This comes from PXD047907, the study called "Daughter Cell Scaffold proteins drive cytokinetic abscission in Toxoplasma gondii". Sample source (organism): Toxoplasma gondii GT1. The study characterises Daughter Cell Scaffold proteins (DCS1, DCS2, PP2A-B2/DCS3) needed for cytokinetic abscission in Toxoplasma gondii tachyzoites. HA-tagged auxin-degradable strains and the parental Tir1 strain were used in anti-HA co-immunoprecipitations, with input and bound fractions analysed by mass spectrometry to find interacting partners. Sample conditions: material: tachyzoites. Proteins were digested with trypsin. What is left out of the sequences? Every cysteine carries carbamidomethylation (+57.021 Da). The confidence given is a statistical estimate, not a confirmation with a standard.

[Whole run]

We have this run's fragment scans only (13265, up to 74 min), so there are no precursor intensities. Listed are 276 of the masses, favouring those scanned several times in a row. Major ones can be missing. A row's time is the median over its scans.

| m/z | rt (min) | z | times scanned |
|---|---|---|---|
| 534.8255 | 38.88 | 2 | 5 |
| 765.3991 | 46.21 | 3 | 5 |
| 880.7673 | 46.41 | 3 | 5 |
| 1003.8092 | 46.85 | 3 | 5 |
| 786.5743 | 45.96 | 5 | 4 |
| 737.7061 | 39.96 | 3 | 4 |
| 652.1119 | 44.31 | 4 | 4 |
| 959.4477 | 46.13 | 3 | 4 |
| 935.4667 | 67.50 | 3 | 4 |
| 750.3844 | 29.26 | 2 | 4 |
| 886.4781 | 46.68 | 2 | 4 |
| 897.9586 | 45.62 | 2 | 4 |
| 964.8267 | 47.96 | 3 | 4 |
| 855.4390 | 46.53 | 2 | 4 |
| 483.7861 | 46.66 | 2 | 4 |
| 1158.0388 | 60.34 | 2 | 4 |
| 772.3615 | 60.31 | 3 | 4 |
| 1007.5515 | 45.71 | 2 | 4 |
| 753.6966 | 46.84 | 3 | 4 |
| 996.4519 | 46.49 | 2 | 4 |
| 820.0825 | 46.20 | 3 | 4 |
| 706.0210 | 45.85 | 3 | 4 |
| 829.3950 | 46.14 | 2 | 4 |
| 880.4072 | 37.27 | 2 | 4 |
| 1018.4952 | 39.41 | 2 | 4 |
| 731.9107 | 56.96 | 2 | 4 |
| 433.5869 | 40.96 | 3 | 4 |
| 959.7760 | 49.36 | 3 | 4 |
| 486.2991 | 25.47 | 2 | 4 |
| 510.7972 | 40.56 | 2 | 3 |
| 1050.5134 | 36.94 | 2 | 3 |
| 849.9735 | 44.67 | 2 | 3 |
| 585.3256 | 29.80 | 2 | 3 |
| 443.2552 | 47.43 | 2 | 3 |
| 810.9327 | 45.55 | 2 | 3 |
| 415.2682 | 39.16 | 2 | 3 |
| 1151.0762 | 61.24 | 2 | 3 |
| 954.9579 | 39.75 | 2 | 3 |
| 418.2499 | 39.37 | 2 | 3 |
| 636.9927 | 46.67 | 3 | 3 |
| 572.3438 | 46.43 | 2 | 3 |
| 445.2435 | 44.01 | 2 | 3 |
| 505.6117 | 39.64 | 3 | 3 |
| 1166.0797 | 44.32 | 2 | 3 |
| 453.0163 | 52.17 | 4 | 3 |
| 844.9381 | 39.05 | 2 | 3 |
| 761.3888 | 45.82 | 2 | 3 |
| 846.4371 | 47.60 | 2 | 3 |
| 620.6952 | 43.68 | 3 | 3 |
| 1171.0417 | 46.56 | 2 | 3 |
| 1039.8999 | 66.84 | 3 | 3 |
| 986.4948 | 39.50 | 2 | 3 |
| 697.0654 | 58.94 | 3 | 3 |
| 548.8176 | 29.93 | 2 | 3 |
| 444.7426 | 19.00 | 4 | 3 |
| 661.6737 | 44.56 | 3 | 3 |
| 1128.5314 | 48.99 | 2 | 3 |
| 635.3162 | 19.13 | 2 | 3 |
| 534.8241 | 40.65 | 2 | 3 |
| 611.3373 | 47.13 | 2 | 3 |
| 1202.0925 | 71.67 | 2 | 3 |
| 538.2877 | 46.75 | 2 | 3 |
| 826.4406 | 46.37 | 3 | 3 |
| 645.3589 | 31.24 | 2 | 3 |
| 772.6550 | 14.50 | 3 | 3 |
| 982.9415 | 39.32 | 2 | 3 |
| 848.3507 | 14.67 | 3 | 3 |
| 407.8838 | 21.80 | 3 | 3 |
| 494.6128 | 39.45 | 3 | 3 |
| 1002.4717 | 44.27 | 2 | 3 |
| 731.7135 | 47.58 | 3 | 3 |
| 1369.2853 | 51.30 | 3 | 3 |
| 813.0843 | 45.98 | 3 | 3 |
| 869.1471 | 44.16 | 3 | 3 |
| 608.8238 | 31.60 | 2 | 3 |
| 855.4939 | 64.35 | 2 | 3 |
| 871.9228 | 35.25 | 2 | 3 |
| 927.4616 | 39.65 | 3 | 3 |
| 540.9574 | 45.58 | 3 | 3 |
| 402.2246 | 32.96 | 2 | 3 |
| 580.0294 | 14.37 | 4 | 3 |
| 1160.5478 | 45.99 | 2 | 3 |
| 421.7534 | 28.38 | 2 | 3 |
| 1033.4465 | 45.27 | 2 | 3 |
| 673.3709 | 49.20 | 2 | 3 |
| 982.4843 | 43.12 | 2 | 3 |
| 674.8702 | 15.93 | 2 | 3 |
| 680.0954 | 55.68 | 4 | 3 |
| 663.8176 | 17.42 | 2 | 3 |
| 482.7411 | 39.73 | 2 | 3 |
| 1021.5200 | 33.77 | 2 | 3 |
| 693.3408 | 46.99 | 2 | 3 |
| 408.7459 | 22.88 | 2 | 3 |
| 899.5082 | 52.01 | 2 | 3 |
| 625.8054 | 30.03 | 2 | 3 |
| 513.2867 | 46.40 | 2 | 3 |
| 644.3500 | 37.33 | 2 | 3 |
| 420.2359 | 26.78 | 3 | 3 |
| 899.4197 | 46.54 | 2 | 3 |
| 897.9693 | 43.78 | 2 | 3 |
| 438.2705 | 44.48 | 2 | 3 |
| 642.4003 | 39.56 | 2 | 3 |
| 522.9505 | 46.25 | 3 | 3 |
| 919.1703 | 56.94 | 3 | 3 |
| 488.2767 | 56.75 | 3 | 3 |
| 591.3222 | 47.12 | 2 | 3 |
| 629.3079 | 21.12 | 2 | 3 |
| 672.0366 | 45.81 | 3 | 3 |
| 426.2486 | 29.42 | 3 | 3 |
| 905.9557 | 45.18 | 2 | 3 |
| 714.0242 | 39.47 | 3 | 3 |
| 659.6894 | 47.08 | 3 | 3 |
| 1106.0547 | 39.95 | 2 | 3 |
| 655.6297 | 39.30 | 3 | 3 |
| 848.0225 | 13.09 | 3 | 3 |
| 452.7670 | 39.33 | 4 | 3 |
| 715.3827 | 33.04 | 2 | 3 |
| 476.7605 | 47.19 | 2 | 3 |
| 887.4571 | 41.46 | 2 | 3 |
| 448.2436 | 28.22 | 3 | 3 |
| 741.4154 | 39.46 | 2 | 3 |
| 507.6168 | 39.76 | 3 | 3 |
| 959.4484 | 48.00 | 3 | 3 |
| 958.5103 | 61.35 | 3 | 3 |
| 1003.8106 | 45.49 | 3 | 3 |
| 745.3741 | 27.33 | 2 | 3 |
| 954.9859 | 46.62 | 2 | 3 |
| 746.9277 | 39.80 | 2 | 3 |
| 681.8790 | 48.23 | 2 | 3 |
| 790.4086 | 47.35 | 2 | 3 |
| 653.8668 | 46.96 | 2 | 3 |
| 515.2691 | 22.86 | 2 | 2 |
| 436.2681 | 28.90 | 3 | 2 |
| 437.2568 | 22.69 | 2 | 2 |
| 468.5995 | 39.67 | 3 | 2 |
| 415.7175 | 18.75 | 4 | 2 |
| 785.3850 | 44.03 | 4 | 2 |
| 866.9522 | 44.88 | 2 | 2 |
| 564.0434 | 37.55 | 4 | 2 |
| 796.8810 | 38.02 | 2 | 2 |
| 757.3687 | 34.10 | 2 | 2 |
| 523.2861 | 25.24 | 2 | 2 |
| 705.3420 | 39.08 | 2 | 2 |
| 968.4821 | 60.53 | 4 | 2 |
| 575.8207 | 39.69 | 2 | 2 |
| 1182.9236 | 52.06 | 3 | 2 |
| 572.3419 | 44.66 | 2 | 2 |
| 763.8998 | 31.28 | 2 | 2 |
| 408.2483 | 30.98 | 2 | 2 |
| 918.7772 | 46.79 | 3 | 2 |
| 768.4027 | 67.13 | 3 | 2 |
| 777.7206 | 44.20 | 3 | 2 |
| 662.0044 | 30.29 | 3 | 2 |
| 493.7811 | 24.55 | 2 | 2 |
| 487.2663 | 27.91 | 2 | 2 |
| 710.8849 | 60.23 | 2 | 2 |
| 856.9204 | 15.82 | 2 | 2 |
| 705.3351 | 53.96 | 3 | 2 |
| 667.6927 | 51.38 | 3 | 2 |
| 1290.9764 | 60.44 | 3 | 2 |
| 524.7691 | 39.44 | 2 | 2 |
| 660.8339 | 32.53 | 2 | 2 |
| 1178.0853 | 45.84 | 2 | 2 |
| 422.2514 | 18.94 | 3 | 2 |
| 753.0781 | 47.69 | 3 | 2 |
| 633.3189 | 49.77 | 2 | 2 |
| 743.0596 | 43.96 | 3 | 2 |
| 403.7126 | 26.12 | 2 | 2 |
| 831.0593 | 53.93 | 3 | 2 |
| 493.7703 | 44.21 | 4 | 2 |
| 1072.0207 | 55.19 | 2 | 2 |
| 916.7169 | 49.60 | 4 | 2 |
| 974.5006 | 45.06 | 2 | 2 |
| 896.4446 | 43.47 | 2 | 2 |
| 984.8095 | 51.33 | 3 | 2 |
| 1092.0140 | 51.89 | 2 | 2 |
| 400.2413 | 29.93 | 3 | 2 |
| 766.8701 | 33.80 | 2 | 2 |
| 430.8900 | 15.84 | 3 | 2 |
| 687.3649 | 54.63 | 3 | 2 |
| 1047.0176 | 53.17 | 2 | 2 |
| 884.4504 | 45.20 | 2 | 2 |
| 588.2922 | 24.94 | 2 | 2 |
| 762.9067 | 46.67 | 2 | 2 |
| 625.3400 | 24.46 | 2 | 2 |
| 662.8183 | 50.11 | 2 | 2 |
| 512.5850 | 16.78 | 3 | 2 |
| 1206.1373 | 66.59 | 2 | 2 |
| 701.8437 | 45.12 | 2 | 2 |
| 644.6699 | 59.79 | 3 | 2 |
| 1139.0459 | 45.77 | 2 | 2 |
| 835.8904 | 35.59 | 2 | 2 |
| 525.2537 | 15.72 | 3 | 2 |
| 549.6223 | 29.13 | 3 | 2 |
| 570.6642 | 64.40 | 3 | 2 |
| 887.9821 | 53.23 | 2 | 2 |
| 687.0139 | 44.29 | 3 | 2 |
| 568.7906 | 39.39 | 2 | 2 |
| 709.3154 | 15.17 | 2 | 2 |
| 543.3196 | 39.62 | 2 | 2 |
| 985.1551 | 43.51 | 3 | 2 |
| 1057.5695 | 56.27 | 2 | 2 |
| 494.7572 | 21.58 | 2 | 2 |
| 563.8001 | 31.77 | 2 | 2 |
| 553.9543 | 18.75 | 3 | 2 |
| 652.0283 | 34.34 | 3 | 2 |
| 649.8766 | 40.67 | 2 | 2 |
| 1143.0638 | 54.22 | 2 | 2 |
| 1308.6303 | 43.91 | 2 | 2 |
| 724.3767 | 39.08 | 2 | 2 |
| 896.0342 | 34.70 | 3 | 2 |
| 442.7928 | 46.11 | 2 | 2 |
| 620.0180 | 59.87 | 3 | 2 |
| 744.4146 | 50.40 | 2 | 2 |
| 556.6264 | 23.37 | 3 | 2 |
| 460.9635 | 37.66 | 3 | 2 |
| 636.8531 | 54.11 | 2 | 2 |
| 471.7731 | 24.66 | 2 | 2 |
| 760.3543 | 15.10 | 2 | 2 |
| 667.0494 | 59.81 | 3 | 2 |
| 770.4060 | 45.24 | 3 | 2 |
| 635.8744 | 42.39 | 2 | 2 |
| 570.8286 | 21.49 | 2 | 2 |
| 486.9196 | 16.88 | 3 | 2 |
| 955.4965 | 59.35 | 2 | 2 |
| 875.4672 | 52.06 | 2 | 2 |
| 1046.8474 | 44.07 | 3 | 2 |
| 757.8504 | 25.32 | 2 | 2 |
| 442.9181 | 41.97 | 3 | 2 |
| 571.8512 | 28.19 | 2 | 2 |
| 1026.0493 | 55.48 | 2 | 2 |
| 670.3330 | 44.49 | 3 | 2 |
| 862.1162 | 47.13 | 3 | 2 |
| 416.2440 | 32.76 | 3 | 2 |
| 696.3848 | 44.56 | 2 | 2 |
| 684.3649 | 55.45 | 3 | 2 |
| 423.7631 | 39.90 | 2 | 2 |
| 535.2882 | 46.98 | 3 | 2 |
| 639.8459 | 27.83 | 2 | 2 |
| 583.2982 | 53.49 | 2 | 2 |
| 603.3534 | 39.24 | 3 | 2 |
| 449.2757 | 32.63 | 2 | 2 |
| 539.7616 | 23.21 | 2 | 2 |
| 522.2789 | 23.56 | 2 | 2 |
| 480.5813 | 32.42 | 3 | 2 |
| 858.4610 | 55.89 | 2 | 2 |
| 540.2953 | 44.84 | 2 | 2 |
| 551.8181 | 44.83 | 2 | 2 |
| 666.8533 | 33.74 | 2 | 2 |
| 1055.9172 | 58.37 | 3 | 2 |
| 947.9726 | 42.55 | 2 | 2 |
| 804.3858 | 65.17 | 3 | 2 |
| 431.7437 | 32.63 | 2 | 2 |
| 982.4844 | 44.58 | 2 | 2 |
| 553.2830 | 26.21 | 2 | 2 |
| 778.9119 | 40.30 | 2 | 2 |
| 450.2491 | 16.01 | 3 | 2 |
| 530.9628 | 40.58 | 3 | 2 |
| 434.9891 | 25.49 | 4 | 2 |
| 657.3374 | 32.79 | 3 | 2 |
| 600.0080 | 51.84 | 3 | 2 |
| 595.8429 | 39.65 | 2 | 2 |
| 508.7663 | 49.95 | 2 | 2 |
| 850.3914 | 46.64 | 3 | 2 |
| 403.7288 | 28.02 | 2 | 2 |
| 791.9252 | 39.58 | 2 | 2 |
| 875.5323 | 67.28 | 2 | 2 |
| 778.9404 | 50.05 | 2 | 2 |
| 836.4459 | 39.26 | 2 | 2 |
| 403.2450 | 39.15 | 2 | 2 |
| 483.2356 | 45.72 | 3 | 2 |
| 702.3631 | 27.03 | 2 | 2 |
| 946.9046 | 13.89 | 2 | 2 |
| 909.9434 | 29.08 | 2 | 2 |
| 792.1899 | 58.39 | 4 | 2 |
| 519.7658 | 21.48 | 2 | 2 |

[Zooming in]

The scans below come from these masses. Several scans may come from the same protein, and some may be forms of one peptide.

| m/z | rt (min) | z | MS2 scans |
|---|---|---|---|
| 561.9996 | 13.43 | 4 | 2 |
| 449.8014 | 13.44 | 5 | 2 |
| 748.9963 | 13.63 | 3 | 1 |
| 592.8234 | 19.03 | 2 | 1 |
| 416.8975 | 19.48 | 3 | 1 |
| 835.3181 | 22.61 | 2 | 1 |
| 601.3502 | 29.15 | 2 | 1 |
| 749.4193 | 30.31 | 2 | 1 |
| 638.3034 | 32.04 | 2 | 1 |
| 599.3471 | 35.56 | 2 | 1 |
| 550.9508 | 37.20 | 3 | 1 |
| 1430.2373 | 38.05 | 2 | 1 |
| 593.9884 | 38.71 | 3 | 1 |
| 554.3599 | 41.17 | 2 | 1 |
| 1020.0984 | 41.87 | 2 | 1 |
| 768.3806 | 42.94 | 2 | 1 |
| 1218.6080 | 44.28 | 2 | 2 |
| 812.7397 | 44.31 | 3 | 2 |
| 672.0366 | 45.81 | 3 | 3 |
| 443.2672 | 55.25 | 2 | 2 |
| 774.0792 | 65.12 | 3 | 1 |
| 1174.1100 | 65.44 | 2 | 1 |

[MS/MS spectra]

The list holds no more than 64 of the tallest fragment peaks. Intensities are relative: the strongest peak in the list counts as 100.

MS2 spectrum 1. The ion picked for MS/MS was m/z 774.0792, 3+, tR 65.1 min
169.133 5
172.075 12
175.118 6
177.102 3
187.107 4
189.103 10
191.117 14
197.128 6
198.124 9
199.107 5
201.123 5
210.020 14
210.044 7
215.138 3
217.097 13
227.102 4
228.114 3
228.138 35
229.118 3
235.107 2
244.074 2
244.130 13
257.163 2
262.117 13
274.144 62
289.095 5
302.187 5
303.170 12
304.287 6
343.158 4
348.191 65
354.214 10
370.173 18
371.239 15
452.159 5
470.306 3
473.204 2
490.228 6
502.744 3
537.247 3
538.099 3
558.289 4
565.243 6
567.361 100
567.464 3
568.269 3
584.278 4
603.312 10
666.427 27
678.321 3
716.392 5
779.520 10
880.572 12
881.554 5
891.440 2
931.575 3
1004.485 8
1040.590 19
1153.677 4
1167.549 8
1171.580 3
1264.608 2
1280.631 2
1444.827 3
Suggested sequence: FNIDILCQYICTLVPVPVR - confident
Explained peaks: y(1) 175.118, y(3) 371.239, y(4) 470.306, y(5) 567.361, y(6) 666.427, y(7) 779.520, y(9) 1040.590, y(10) 1153.677, b(2) 262.117, b(4) 490.228, b(5) 603.312, b(6) 716.392, b(8) 1004.485, b(9) 1167.549, b(10) 1280.631, y(2)-NH3 257.163, y(3)-NH3 354.214, b(4)-NH3 473.204, internal NID 343.158, internal CQY 452.159, internal LCQY 565.243

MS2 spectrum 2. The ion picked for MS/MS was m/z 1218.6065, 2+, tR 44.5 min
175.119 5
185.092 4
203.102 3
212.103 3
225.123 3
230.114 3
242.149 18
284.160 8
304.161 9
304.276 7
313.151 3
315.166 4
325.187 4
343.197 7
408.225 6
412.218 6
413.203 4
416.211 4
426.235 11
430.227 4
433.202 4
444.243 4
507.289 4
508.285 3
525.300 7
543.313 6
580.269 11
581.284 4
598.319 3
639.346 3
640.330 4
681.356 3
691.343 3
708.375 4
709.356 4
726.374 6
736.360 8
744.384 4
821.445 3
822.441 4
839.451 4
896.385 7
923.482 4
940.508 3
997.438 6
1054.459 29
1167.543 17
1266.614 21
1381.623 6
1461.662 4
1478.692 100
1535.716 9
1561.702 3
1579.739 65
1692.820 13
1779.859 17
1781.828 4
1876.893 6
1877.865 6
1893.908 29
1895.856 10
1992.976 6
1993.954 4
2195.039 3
Suggested sequence: IQTTVNSITPDVLGTCGVFEER - confident
Explained peaks: y(1) 175.119, y(2) 304.161, y(3) 433.202, y(4) 580.269, y(6) 736.360, y(7) 896.385, y(8) 997.438, y(9) 1054.459, y(10) 1167.543, y(11) 1266.614, y(12) 1381.623, y(13) 1478.692, y(14) 1579.739, y(15) 1692.820, y(16) 1779.859, y(17) 1893.908, y(18) 1992.976, y(20) 2195.039, b(2) 242.149, b(3) 343.197, b(4) 444.243, b(5) 543.313, b(7) 744.384, y(13)-NH3 1461.662, b(2)-NH3 225.123, b(3)-H2O 325.187, b(4)-H2O 426.235, b(5)-H2O 525.300, b(6)-H2O 639.346, b(6)-NH3 640.330, b(7)-H2O 726.374, b(8)-H2O 839.451, b(9)-H2O 940.508, internal TT-H2O 185.092, internal TT 203.102, internal QT-H2O 212.103, internal QT 230.114, internal TVN 315.166, internal TPDV 413.203, internal TTVN 416.211, internal QTTV 430.227

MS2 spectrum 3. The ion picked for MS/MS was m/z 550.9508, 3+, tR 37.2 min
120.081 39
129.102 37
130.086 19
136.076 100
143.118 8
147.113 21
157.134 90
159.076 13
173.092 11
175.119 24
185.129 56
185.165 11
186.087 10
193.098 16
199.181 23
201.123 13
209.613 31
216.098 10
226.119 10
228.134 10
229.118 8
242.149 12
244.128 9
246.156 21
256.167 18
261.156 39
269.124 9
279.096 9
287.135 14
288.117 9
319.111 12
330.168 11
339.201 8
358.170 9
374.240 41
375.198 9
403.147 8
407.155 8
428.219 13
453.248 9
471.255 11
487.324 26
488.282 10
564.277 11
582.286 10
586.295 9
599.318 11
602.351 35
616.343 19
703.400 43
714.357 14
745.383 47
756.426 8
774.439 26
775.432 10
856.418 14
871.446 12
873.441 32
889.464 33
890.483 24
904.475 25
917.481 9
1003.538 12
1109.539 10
Suggested sequence: ALATNAGYDATDILNK - confident
Explained peaks: y(1) 147.113, y(2) 261.156, y(3) 374.240, y(4) 487.324, y(5) 602.351, y(6) 703.400, y(7) 774.439, y(8) 889.464, y(10) 1109.539, b(2) 185.129, b(3) 256.167, b(5) 471.255, b(7) 599.318, y(1)-H2O 129.102, y(1)-NH3 130.086, y(2)-NH3 244.128, y(7)-H2O 756.426, y(8)-H2O 871.446, b(4)-H2O 339.201, b(5)-H2O 453.248, b(7)-NH3 582.286, a(2) 157.134, internal AT 173.092, internal NA 186.087, internal DI-CO 201.123, internal TN 216.098, internal LN 228.134, internal DI 229.118, internal ATN-H2O 269.124, internal YD 279.096, internal ATN 287.135, internal DAT 288.117, internal TDI 330.168, internal ATNA 358.170, internal DATD 403.147, internal AGYD 407.155, immonium Y 136.076

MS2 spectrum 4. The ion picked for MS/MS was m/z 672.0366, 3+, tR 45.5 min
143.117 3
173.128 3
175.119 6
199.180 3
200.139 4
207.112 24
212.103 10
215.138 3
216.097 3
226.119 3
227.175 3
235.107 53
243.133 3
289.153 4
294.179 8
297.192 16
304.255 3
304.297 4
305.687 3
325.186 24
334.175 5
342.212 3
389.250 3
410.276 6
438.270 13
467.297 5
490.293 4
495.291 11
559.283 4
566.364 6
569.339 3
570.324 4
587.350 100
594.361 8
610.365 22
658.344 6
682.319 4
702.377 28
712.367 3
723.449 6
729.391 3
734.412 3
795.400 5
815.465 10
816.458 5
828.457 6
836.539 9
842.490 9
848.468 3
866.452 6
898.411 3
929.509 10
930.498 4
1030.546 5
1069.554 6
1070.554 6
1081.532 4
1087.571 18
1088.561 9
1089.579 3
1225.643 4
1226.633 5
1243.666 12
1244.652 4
Suggested sequence: YAVPGGLIGVGTNIDPTLTR - confident
Explained peaks: y(1) 175.119, y(3) 389.250, y(4) 490.293, y(5) 587.350, y(5)++ 294.179, y(6) 702.377, y(7) 815.465, y(8) 929.509, y(9) 1030.546, y(10) 1087.571, y(12) 1243.666, b(2) 235.107, b(3) 334.175, b(7) 658.344, b(9) 828.457, y(5)-H2O 569.339, y(5)-NH3 570.324, y(10)-H2O 1069.554, y(10)-NH3 1070.554, y(12)-H2O 1225.643, y(12)-NH3 1226.633, a(2) 207.112, internal LI-CO 199.180, internal PGG 212.103, internal TL 215.138, internal TN 216.097, internal LI 227.175, internal AVPG 325.186, internal PGGLI 438.270, internal PGGLIG 495.291

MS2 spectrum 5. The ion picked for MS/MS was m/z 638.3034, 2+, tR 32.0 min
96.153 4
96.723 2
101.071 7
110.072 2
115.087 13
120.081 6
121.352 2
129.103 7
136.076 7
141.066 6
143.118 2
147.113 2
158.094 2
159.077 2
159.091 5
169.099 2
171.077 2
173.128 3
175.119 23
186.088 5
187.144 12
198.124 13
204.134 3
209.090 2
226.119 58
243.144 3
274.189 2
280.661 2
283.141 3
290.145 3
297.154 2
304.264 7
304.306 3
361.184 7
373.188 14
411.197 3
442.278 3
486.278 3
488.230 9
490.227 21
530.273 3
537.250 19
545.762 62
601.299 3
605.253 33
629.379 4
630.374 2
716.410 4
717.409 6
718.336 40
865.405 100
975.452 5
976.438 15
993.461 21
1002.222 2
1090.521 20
Suggested sequence: GGAPQFLDEADR - confident
Explained peaks: y(1) 175.119, y(2) 290.145, y(3) 361.184, y(4) 490.227, y(5) 605.253, y(6) 718.336, y(7) 865.405, y(8) 993.461, y(9) 1090.521, y(9)++ 545.762, b(3) 186.088, b(4) 283.141, b(5) 411.197, y(8)-H2O 975.452, y(8)-NH3 976.438, y(8)-H2O++ 488.230, y(9)-NH3++ 537.250, a(3) 158.094, internal AP 169.099, internal PQ-CO 198.124, internal PQ 226.119, internal APQ 297.154, internal PQF 373.188, internal PQFLD 601.299, immonium Q 101.071, immonium F 120.081

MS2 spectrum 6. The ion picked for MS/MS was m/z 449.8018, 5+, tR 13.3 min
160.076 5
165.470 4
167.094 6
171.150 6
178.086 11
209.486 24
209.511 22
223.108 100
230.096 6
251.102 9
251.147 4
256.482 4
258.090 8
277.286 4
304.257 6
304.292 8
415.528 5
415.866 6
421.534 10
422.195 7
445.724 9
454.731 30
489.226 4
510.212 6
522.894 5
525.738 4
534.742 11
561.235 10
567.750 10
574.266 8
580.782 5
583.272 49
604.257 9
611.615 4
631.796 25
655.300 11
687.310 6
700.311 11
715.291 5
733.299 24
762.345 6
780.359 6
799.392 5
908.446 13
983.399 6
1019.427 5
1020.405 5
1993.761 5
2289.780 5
Suggested sequence: SYGSSKEDEPPCPRPGCGHK - probable
Explained peaks: y(6) 655.300, y(8) 908.446, y(8)++ 454.731, y(9)++ 534.742, y(10)++ 583.272, y(11)++ 631.796, y(11)+++ 421.534, b(2) 251.102, b(9) 983.399, y(12)-H2O++ 687.310, a(2) 223.108, internal PC-CO 230.096, internal PC 258.090

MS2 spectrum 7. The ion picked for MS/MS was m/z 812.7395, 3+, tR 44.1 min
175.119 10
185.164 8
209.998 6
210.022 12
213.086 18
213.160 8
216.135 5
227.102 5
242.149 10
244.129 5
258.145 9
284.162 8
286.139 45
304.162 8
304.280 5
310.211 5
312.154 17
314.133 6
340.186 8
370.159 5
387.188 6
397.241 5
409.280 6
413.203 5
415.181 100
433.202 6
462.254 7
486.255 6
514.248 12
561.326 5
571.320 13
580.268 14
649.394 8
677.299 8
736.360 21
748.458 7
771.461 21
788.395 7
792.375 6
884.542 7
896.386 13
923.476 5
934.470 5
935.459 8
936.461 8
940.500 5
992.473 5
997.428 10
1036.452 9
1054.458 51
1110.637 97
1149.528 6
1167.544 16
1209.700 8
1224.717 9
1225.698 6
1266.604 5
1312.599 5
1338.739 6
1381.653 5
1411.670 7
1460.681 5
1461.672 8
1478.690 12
The same neutral mass as scan 2, in a different charge state and at about the same time. Shared peaks include scan 2's y(6), y(7), y(8), y(9), y(10), y(11), y(12) and y(13).
Suggested sequence: IQTTVNSITPDVLGTCGVFEER - confident
Explained peaks: y(1) 175.119, y(2) 304.162, y(3) 433.202, y(4) 580.268, y(6) 736.360, y(7) 896.386, y(8) 997.428, y(9) 1054.458, y(10) 1167.544, y(11) 1266.604, y(12) 1381.653, y(13) 1478.690, b(2) 242.149, y(9)-H2O 1036.452, y(10)-H2O 1149.528, y(13)-H2O 1460.681, y(13)-NH3 1461.672, b(9)-H2O 940.500, internal PDV 312.154, internal TPD 314.133, internal TPDV 413.203

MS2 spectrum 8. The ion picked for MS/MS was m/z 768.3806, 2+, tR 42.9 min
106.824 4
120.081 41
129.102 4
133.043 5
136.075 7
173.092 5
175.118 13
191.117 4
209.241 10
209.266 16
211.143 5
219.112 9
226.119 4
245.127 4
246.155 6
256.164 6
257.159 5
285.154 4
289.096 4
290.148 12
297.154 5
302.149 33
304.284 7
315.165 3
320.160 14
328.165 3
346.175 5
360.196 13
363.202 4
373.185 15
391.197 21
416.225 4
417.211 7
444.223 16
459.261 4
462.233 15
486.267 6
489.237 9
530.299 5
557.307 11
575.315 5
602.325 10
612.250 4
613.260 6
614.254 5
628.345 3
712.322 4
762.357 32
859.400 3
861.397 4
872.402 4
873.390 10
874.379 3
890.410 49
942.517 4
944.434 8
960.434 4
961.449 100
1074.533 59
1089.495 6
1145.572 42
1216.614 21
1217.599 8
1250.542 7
Suggested sequence: ATFAALAQCLENAR - probable
Explained peaks: y(1) 175.118, y(2) 246.155, y(3) 360.196, y(4) 489.237, y(5) 602.325, y(6) 762.357, y(7) 890.410, y(8) 961.449, y(9) 1074.533, y(10) 1145.572, y(11) 1216.614, b(2) 173.092, b(3) 320.160, b(4) 391.197, b(5) 462.233, b(6) 575.315, y(7)-H2O 872.402, y(7)-NH3 873.390, y(8)-NH3 944.434, b(3)-H2O 302.149, b(4)-H2O 373.185, b(5)-H2O 444.223, b(6)-H2O 557.307, b(7)-H2O 628.345, a(4) 363.202, internal FA-CO 191.117, internal FA 219.112, internal AAL 256.164, internal QC 289.096, internal FAA 290.148, immonium F 120.081, immonium C(cam) 133.043

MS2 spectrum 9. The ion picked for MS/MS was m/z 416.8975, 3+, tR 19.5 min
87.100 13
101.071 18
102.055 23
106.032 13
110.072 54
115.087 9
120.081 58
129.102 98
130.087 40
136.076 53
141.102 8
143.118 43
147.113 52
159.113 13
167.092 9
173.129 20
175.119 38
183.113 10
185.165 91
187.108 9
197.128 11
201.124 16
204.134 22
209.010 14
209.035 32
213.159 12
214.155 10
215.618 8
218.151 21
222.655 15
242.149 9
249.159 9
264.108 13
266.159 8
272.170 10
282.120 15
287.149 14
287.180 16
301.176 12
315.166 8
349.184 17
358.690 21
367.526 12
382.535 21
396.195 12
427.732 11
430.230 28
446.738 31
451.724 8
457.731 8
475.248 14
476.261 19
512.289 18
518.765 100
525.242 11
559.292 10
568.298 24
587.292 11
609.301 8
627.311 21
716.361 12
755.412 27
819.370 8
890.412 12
Suggested sequence: LVSGHKDFFAK - confident
Explained peaks: y(1) 147.113, y(2) 218.151, y(3)++ 183.113, y(4) 512.289, y(5) 627.311, y(6) 755.412, y(7)++ 446.738, y(8)++ 475.248, y(9)++ 518.765, y(10)++ 568.298, b(2) 213.159, y(1)-H2O 129.102, y(1)-NH3 130.087, y(2)-NH3 201.124, y(5)-H2O 609.301, y(10)-H2O++ 559.292, b(5)-H2O 476.261, a(2) 185.165, internal VS-CO 159.113, internal VS 187.108, internal SGH-H2O 264.108, internal HK 266.159, internal SGH 282.120, immonium H 110.072, immonium F 120.081

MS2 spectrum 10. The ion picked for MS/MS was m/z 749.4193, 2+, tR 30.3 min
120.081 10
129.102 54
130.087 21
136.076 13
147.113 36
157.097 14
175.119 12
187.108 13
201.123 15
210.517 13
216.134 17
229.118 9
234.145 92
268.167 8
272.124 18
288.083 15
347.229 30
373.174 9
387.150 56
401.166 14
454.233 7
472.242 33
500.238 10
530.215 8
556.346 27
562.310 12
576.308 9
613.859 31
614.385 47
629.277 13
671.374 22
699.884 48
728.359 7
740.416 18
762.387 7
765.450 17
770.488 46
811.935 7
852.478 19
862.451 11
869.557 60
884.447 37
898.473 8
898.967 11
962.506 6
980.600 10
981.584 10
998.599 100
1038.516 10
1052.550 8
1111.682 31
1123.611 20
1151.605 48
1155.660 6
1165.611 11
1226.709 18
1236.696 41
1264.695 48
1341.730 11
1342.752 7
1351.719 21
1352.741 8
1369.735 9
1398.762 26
Suggested sequence: VGDDIEVRPGIISK - confident
Explained peaks: y(1) 147.113, y(2) 234.145, y(3) 347.229, y(6) 614.385, y(7) 770.488, y(8) 869.557, y(9) 998.599, y(10) 1111.682, y(10)++ 556.346, y(11) 1226.709, y(11)++ 613.859, y(12) 1341.730, y(12)++ 671.374, y(13) 1398.762, y(13)++ 699.884, b(2) 157.097, b(3) 272.124, b(4) 387.150, b(5) 500.238, b(6) 629.277, b(8) 884.447, b(10) 1038.516, b(11) 1151.605, b(11)++ 576.308, b(12) 1264.695, b(13) 1351.719, y(1)-NH3 130.087, y(2)-H2O 216.134, a(2) 129.102, a(5) 472.242, a(11) 1123.611, a(12) 1236.696, prec-H2O++ 740.416, internal IS 201.123, internal DI 229.118, internal PGI 268.167, internal GDD 288.083, internal GDDI 401.166

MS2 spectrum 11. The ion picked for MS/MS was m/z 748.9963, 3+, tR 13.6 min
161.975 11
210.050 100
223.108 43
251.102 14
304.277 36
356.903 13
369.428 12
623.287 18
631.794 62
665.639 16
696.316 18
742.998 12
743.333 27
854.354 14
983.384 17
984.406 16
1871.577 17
The same neutral mass as scan 6, at another charge and at about the same time. Shared peaks include that scan's b(2), b(9) and y(11)++.
Suggested sequence: SYGSSKEDEPPCPRPGCGHK - possible
Explained peaks: y(11)++ 631.794, y(12)++ 696.316, b(2) 251.102, b(8) 854.354, b(9) 983.384, y(11)-NH3++ 623.287, a(2) 223.108, prec-H2O+++ 742.998, prec-H2O+++ iso1 743.333

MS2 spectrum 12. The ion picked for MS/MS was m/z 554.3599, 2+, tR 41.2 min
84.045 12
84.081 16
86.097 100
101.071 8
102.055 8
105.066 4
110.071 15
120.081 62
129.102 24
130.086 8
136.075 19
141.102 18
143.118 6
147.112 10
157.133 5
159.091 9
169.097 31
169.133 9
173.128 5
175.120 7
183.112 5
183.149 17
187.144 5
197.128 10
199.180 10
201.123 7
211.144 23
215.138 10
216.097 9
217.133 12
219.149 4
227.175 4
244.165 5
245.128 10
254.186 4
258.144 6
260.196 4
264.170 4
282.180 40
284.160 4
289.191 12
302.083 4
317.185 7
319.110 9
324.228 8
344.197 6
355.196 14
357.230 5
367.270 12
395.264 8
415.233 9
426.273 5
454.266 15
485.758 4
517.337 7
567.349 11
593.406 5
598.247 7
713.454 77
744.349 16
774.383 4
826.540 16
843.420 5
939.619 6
Suggested sequence: APIIPVSAVLK - confident
Explained peaks: y(1) 147.112, y(2) 260.196, y(5) 517.337, y(7) 713.454, y(7)++ 357.230, y(8) 826.540, y(9) 939.619, b(2) 169.097, b(3) 282.180, b(4) 395.264, y(1)-H2O 129.102, y(1)-NH3 130.086, b(3)-H2O 264.170, a(2) 141.102, a(3) 254.186, a(4) 367.270, internal PV-CO 169.133, internal PI-CO 183.149, internal PV 197.128, internal II-CO 199.180, internal PI 211.144, internal II 227.175, internal VSA 258.144, internal PVS 284.160, internal PII 324.228, internal PVSA 355.196, internal PVSAV 454.266, internal PVSAVL 567.349, immonium K-NH3 84.081, immonium L/I 86.097

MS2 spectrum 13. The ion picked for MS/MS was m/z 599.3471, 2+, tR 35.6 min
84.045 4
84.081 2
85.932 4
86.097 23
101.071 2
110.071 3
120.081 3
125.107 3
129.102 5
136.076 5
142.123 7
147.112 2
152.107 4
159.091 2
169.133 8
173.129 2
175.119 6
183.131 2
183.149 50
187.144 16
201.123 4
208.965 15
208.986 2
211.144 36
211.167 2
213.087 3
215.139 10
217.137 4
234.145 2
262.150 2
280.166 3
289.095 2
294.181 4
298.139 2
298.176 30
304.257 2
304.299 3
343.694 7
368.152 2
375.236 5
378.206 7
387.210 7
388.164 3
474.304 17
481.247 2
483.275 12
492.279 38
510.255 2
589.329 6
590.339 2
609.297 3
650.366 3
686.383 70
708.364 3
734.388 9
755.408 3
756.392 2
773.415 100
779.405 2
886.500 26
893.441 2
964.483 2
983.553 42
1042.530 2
Suggested sequence: LTPLSPDVISR - confident
Explained peaks: y(1) 175.119, y(2) 262.150, y(3) 375.236, y(4) 474.304, y(5) 589.329, y(6) 686.383, y(6)++ 343.694, y(7) 773.415, y(7)++ 387.210, y(8) 886.500, y(9) 983.553, y(9)++ 492.279, b(2) 215.139, y(7)-H2O 755.408, y(7)-NH3 756.392, y(7)-H2O++ 378.206, y(9)-H2O++ 483.275, b(3)-H2O 294.181, a(2) 187.144, prec-H2O++ 590.339, internal LS-CO 173.129, internal PL-CO 183.149, internal LS 201.123, internal PL 211.144, internal PD 213.087, internal PLS-H2O 280.166, internal PLS 298.176, internal PLSPD 510.255, immonium L/I 86.097

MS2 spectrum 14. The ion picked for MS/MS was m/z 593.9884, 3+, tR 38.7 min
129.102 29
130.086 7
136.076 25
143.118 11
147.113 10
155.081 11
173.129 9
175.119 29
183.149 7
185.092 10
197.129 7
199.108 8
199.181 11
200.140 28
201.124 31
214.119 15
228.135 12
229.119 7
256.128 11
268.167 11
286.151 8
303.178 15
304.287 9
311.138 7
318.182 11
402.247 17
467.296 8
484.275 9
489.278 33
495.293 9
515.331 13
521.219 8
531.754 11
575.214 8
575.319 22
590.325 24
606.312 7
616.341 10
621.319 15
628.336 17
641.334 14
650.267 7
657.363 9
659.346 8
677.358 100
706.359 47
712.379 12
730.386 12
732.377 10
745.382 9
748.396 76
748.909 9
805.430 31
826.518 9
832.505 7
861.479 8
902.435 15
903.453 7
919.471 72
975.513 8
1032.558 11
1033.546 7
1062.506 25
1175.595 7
Suggested sequence: KGEFLMVNIASTSVGAR - confident
Explained peaks: y(1) 175.119, y(3) 303.178, y(4) 402.247, y(5) 489.278, y(6) 590.325, y(7) 677.358, y(8) 748.396, y(9) 861.479, b(5) 575.319, b(6) 706.359, b(7) 805.430, b(8) 919.471, b(9) 1032.558, y(3)-NH3 286.151, y(7)-H2O 659.346, y(8)-H2O 730.386, internal NI-CO 200.140, internal VN 214.119, internal NI 228.135

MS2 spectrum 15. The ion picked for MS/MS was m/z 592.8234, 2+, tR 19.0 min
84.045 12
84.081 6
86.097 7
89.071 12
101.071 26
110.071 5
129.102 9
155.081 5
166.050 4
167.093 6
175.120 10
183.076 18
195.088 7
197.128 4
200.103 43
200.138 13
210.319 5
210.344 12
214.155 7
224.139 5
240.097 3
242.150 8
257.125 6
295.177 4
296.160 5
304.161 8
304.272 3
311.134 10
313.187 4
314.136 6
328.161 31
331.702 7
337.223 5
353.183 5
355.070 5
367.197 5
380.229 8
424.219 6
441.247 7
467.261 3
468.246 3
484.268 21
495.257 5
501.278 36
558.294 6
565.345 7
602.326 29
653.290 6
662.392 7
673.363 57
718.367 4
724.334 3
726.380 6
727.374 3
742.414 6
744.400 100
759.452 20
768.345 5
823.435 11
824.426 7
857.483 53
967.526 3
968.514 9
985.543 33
Suggested sequence: AQQLAATPASAR - confident
Explained peaks: y(1) 175.120, y(5) 501.278, y(6) 602.326, y(7) 673.363, y(8) 744.400, y(9) 857.483, y(10) 985.543, b(2) 200.103, b(3) 328.161, b(4) 441.247, y(8)-NH3 727.374, y(10)-H2O 967.526, y(10)-NH3 968.514, y(10)-H2O++ 484.268, b(2)-NH3 183.076, b(3)-NH3 311.134, b(4)-NH3 424.219, b(5)-NH3 495.257, internal QL-CO 214.155, internal QL 242.150, internal QQ 257.125, internal QLA 313.187, immonium Q-NH3 84.045, immonium L/I 86.097, immonium Q 101.071

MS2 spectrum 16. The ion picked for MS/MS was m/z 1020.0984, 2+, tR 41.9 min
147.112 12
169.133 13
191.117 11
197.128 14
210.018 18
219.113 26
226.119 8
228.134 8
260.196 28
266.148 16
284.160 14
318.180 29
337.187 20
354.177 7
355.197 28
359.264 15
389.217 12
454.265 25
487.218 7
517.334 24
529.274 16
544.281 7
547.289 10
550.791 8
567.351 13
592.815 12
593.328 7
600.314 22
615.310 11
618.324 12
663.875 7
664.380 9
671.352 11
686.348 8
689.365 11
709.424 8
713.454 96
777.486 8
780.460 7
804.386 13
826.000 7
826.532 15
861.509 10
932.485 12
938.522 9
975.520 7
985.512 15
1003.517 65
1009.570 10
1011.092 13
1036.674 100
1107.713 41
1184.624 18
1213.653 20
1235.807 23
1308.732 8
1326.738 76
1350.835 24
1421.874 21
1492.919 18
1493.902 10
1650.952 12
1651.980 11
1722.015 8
Compared with scan 12, the neutral mass is about 931.48 Da heavier. The peaks in common include that scan's y(1), y(2), y(5), y(7) and y(8). Moved by the same mass: scan 12's b(3) to 1213.653 (b(13) here), b(4) to 1326.738 (b(14) here).
Suggested sequence: AFVAGTAADKAPIIPVSAVLK - confident
Explained peaks: y(1) 147.112, y(2) 260.196, y(3) 359.264, y(5) 517.334, y(7) 713.454, y(8) 826.532, y(10) 1036.674, y(11) 1107.713, y(12) 1235.807, y(13) 1350.835, y(14) 1421.874, y(15) 1492.919, y(17) 1650.952, y(17)++ 826.000, y(18) 1722.015, y(18)++ 861.509, b(2) 219.113, b(3) 318.180, b(4) 389.217, b(6) 547.289, b(7) 618.324, b(8) 689.365, b(9) 804.386, b(10) 932.485, b(11) 1003.517, b(12)++ 550.791, b(13) 1213.653, b(14) 1326.738, b(14)++ 663.875, b(6)-H2O 529.274, b(7)-H2O 600.314, b(8)-H2O 671.352, b(11)-H2O 985.512, b(14)-H2O 1308.732, b(20)-NH3++ 938.522, a(2) 191.117, a(11) 975.520, prec-H2O++ 1011.092, internal PV-CO 169.133, internal PV 197.128, internal VAG 228.134, internal PVS-H2O 266.148, internal PVS 284.160, internal PVSA 355.197, internal PVSAV 454.265, internal PVSAVL 567.351, b(14)++ iso1 664.380

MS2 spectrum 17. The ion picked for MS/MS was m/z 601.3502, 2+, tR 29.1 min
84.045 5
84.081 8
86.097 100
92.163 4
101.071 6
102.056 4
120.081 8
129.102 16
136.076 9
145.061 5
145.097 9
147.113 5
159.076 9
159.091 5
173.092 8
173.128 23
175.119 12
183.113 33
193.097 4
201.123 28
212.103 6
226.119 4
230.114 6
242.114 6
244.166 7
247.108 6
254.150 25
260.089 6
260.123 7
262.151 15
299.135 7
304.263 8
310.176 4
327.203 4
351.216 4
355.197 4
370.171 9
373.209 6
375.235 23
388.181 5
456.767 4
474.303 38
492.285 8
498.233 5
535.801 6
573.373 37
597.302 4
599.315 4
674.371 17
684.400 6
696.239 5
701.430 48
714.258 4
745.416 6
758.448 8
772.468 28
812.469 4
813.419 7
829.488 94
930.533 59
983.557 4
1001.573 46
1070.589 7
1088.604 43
Suggested sequence: ISATGAQVVLSR - confident
Explained peaks: y(1) 175.119, y(2) 262.151, y(3) 375.235, y(4) 474.303, y(5) 573.373, y(6) 701.430, y(6)++ 351.216, y(7) 772.468, y(8) 829.488, y(9) 930.533, y(10) 1001.573, y(11) 1088.604, b(2) 201.123, b(4) 373.209, y(6)-NH3 684.400, y(8)-NH3 812.469, y(9)-H2O++ 456.767, y(10)-H2O 983.557, y(10)-H2O++ 492.285, y(11)-H2O 1070.589, y(11)-H2O++ 535.801, b(2)-H2O 183.113, b(3)-H2O 254.150, b(4)-H2O 355.197, a(2) 173.128, a(3) 244.166, internal AT-CO 145.097, internal SA 159.076, internal AT 173.092, internal ATG-H2O 212.103, internal ATG 230.114, internal SAT-H2O 242.114, internal SAT 260.123, internal QVV 327.203, immonium Q-NH3 84.045, immonium L/I 86.097, immonium Q 101.071

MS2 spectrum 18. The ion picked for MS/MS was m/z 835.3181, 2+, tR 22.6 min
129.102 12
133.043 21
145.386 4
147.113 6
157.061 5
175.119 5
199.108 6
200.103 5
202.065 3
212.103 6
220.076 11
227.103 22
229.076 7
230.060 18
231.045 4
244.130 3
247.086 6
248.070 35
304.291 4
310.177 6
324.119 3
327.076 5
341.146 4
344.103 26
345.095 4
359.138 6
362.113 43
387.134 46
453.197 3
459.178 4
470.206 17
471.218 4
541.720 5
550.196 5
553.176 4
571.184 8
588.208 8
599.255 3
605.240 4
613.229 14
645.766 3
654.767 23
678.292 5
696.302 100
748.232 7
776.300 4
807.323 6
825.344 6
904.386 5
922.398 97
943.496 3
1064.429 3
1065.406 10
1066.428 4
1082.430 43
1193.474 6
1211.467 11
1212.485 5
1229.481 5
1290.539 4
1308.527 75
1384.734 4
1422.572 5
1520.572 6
Suggested sequence: CSNPECPEPECYK - confident
Explained peaks: y(1) 147.113, y(2) 310.177, y(3) 470.206, y(4) 599.255, y(5) 696.302, y(6) 825.344, y(7) 922.398, y(8) 1082.430, y(8)++ 541.720, y(9) 1211.467, y(10) 1308.527, y(10)++ 654.767, y(11) 1422.572, b(2) 248.070, b(3) 362.113, b(5) 588.208, b(6) 748.232, y(1)-H2O 129.102, y(5)-H2O 678.292, y(7)-H2O 904.386, y(8)-H2O 1064.429, y(8)-NH3 1065.406, y(9)-H2O 1193.474, y(10)-H2O++ 645.766, b(2)-H2O 230.060, b(3)-H2O 344.103, b(5)-NH3 571.184, a(1) 133.043, a(2) 220.076, internal PE-CO 199.108, internal NP 212.103, internal PE 227.103, internal NPE 341.146, internal PEC 387.134, internal PEPE 453.197, internal PECY 550.196, internal PECPE 613.229

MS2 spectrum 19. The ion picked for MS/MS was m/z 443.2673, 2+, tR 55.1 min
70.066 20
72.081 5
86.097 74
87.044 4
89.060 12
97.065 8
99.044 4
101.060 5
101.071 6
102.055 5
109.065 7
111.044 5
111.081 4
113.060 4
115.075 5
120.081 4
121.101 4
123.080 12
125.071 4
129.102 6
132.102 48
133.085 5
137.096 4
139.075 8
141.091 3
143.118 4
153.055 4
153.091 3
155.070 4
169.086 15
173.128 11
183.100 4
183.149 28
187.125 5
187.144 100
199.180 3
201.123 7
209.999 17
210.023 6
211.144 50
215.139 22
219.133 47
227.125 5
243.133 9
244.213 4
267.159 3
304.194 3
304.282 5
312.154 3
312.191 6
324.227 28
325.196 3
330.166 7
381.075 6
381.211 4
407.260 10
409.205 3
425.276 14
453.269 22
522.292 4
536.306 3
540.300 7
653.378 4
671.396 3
Suggested sequence: TLPLLESL - confident
Explained peaks: y(1) 132.102, y(2) 219.133, y(6) 671.396, b(2) 215.139, b(3) 312.191, b(4) 425.276, y(2)-H2O 201.123, y(3)-H2O 330.166, a(2) 187.144, internal LP-CO 183.149, internal LP 211.144, internal LE 243.133, internal LPL 324.227, internal PLLE 453.269, internal PLLES 540.300, immonium P 70.066, immonium L/I 86.097, immonium E 102.055

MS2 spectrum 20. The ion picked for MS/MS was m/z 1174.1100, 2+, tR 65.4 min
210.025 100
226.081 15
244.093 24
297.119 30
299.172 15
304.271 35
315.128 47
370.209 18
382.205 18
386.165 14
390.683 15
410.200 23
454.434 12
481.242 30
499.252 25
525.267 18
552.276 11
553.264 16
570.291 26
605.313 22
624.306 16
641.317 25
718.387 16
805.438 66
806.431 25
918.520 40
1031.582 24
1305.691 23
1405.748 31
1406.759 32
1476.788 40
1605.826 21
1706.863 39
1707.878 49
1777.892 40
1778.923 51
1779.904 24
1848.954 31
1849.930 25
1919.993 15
Suggested sequence: ENALAAATEATCILLSIDETIK - confident
Explained peaks: y(5) 605.313, y(6) 718.387, y(7) 805.438, y(8) 918.520, y(9) 1031.582, y(12) 1405.748, y(13) 1476.788, y(14) 1605.826, y(15) 1706.863, y(16) 1777.892, y(17) 1848.954, y(18) 1919.993, b(2) 244.093, b(3) 315.128, b(5) 499.252, b(6) 570.291, b(7) 641.317, b(2)-H2O 226.081, b(3)-H2O 297.119, b(4)-H2O 410.200, b(5)-H2O 481.242, b(6)-H2O 552.276, b(6)-NH3 553.264, b(7)-NH3 624.306, internal NAL 299.172, internal NALA 370.209, y(12) iso1 1406.759, y(15) iso1 1707.878

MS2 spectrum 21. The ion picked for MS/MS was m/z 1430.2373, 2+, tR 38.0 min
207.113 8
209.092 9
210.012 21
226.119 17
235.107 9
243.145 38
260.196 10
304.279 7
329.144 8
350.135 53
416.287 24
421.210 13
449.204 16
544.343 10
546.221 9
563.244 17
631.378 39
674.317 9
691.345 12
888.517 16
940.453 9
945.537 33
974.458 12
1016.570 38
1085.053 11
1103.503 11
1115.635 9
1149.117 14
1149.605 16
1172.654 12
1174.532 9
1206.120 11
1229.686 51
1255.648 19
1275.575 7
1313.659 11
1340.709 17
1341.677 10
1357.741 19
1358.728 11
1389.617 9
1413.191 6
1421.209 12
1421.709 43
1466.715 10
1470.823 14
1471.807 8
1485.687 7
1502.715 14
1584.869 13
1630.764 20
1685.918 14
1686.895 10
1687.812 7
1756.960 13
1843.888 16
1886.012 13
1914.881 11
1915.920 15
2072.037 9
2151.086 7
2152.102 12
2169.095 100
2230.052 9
Suggested sequence: SFDVNKPGEEATNLQGGVAGGSISQGVLK - confident
Explained peaks: y(2) 260.196, y(4) 416.287, y(5) 544.343, y(6) 631.378, y(9) 888.517, y(10) 945.537, y(11) 1016.570, y(12) 1115.635, y(13) 1172.654, y(14) 1229.686, y(15) 1357.741, y(16) 1470.823, y(17) 1584.869, y(18) 1685.918, y(19) 1756.960, y(20) 1886.012, y(22) 2072.037, y(23) 2169.095, y(23)++ 1085.053, y(24)++ 1149.117, y(25)++ 1206.120, y(26)++ 1255.648, b(2) 235.107, b(3) 350.135, b(4) 449.204, b(5) 563.244, b(6) 691.345, b(9) 974.458, b(10) 1103.503, b(11) 1174.532, b(12) 1275.575, b(13) 1389.617, b(14) 1502.715, b(15) 1630.764, b(16) 1687.812, b(18) 1843.888, b(19) 1914.881, y(15)-NH3 1340.709, y(23)-H2O 2151.086, y(23)-NH3 2152.102, b(5)-NH3 546.221, b(6)-NH3 674.317, b(14)-NH3 1485.687, a(2) 207.113, a(4) 421.210, prec-H2O++ 1421.209, prec-NH3++ 1421.709, internal NK 243.145, internal DVN 329.144

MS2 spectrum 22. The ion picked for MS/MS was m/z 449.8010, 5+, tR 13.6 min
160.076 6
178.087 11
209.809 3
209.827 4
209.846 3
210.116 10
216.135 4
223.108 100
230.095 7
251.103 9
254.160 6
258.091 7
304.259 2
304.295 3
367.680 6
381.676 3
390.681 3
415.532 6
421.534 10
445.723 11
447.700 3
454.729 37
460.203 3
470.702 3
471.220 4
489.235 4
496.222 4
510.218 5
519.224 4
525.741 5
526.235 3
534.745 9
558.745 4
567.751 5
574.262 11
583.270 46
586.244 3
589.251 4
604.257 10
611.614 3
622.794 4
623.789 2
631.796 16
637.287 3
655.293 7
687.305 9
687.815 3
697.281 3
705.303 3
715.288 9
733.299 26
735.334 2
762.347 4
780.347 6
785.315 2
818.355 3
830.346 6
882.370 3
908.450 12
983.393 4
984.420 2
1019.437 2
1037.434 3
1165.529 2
The same precursor as scan 6 and at about the same time. Recurring here: scan 6's b(9), y(6), y(8), y(8)++, y(9)++, y(10)++, y(11)++ and y(11)+++.
Suggested sequence: SYGSSKEDEPPCPRPGCGHK - probable
Explained peaks: y(6) 655.293, y(8) 908.450, y(8)++ 454.729, y(9)++ 534.745, y(10) 1165.529, y(10)++ 583.270, y(11)++ 631.796, y(11)+++ 421.534, y(14)++ 818.355, b(2) 251.103, b(9) 983.393, b(11)++ 589.251, y(9)-NH3++ 526.235, y(12)-H2O++ 687.305, a(2) 223.108, internal SK 216.135, internal PC-CO 230.095, internal PR 254.160, internal PC 258.091, internal SKED 460.203

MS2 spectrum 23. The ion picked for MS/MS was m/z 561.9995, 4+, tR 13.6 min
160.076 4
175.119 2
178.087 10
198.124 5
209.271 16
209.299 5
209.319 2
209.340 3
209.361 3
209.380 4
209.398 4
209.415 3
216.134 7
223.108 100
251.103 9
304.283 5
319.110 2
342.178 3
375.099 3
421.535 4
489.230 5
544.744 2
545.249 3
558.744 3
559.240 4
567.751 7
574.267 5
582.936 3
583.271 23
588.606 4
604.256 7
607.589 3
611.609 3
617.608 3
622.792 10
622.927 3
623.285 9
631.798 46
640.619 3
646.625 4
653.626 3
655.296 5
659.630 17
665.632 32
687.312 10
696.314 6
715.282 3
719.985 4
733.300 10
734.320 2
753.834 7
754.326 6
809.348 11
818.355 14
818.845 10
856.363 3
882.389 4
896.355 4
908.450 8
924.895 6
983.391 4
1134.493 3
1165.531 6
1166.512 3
The same neutral mass as scan 22, at another charge and at about the same time. The peaks in common include scan 22's b(9), y(6), y(8), y(10), y(10)++, y(11)++, y(11)+++ and y(14)++.
Suggested sequence: SYGSSKEDEPPCPRPGCGHK - confident
Explained peaks: y(6) 655.296, y(8) 908.450, y(10) 1165.531, y(10)++ 583.271, y(11)++ 631.798, y(11)+++ 421.535, y(12)++ 696.314, y(13)++ 753.834, y(14)++ 818.355, y(15)++ 882.389, y(15)+++ 588.606, y(16)+++ 617.608, y(17)+++ 646.625, y(18)+++ 665.632, y(19)+++ 719.985, b(2) 251.103, b(9) 983.391, y(11)-NH3++ 623.285, y(12)-H2O++ 687.312, y(14)-H2O++ 809.348, a(2) 223.108, internal SK-H2O 198.124, internal SK 216.134

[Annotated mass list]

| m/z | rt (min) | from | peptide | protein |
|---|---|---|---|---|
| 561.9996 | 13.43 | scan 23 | SYGSSKEDEPPCPRPGCGHK | protein-synthesizing GTPase (A0A125YRD1) |
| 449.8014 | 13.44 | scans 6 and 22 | SYGSSKEDEPPCPRPGCGHK | protein-synthesizing GTPase (A0A125YRD1) |
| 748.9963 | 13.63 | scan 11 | SYGSSKEDEPPCPRPGCGHK (uncertain) | protein-synthesizing GTPase (A0A125YRD1), if the peptide is right |
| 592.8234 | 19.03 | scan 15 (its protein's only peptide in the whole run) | AQQLAATPASAR | Uncharacterized protein (S7W4V7) (rests on one peptide) |
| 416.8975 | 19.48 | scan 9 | LVSGHKDFFAK | T-complex protein 1 subunit eta (S7UKY6) |
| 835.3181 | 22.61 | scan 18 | CSNPECPEPECYK | protein-synthesizing GTPase (A0A125YRD1) |
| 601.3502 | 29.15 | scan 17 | ISATGAQVVLSR | T-complex protein 1 subunit eta (S7UKY6) |
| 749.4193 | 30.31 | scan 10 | VGDDIEVRPGIISK | protein-synthesizing GTPase (A0A125YRD1) |
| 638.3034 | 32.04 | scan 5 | GGAPQFLDEADR | T-complex protein 1 subunit eta (S7UKY6) |
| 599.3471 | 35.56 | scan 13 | LTPLSPDVISR | protein-synthesizing GTPase (A0A125YRD1) |
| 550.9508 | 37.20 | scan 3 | ALATNAGYDATDILNK | T-complex protein 1 subunit eta (S7UKY6) |
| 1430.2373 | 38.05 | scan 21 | SFDVNKPGEEATNLQGGVAGGSISQGVLK | protein-synthesizing GTPase (A0A125YRD1) |
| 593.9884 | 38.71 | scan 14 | KGEFLMVNIASTSVGAR | protein-synthesizing GTPase (A0A125YRD1) |
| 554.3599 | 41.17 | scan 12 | APIIPVSAVLK | protein-synthesizing GTPase (A0A125YRD1) |
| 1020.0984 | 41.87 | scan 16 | AFVAGTAADKAPIIPVSAVLK | protein-synthesizing GTPase (A0A125YRD1) |
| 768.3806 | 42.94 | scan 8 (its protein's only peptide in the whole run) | ATFAALAQCLENAR | HEAT repeat-containing protein (S7UP74) (rests on one peptide) |
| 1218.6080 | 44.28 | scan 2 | IQTTVNSITPDVLGTCGVFEER | T-complex protein 1 subunit eta (S7UKY6) |
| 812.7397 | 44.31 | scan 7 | IQTTVNSITPDVLGTCGVFEER | T-complex protein 1 subunit eta (S7UKY6) |
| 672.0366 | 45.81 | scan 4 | YAVPGGLIGVGTNIDPTLTR | protein-synthesizing GTPase (A0A125YRD1) |
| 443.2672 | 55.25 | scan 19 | TLPLLESL | protein-synthesizing GTPase (A0A125YRD1) |
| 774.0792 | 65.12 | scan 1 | FNIDILCQYICTLVPVPVR | protein-synthesizing GTPase (A0A125YRD1) |
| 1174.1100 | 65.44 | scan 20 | ENALAAATEATCILLSIDETIK | T-complex protein 1 subunit eta (S7UKY6) |

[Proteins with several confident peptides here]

- Scans 1, 4, 6, 10, 12, 13, 14, 16, 18, 19, 21, 22 and 23: 11 peptides of protein-synthesizing GTPase (TGGT1_235970, A0A125YRD1). These scans cover residues 22-32, 85-117, 203-242, 255-297, 324-343, 394-410 and 458-465 of its 465 residues. Scan 11 may belong here too.
- Scans 2, 3, 5, 7, 9, 17 and 20: 6 peptides of T-complex protein 1 subunit eta (TGGT1_297500, S7UKY6). These scans cover residues 169-179, 283-294, 332-353, 378-389, 450-465 and 505-526 of its 546 residues.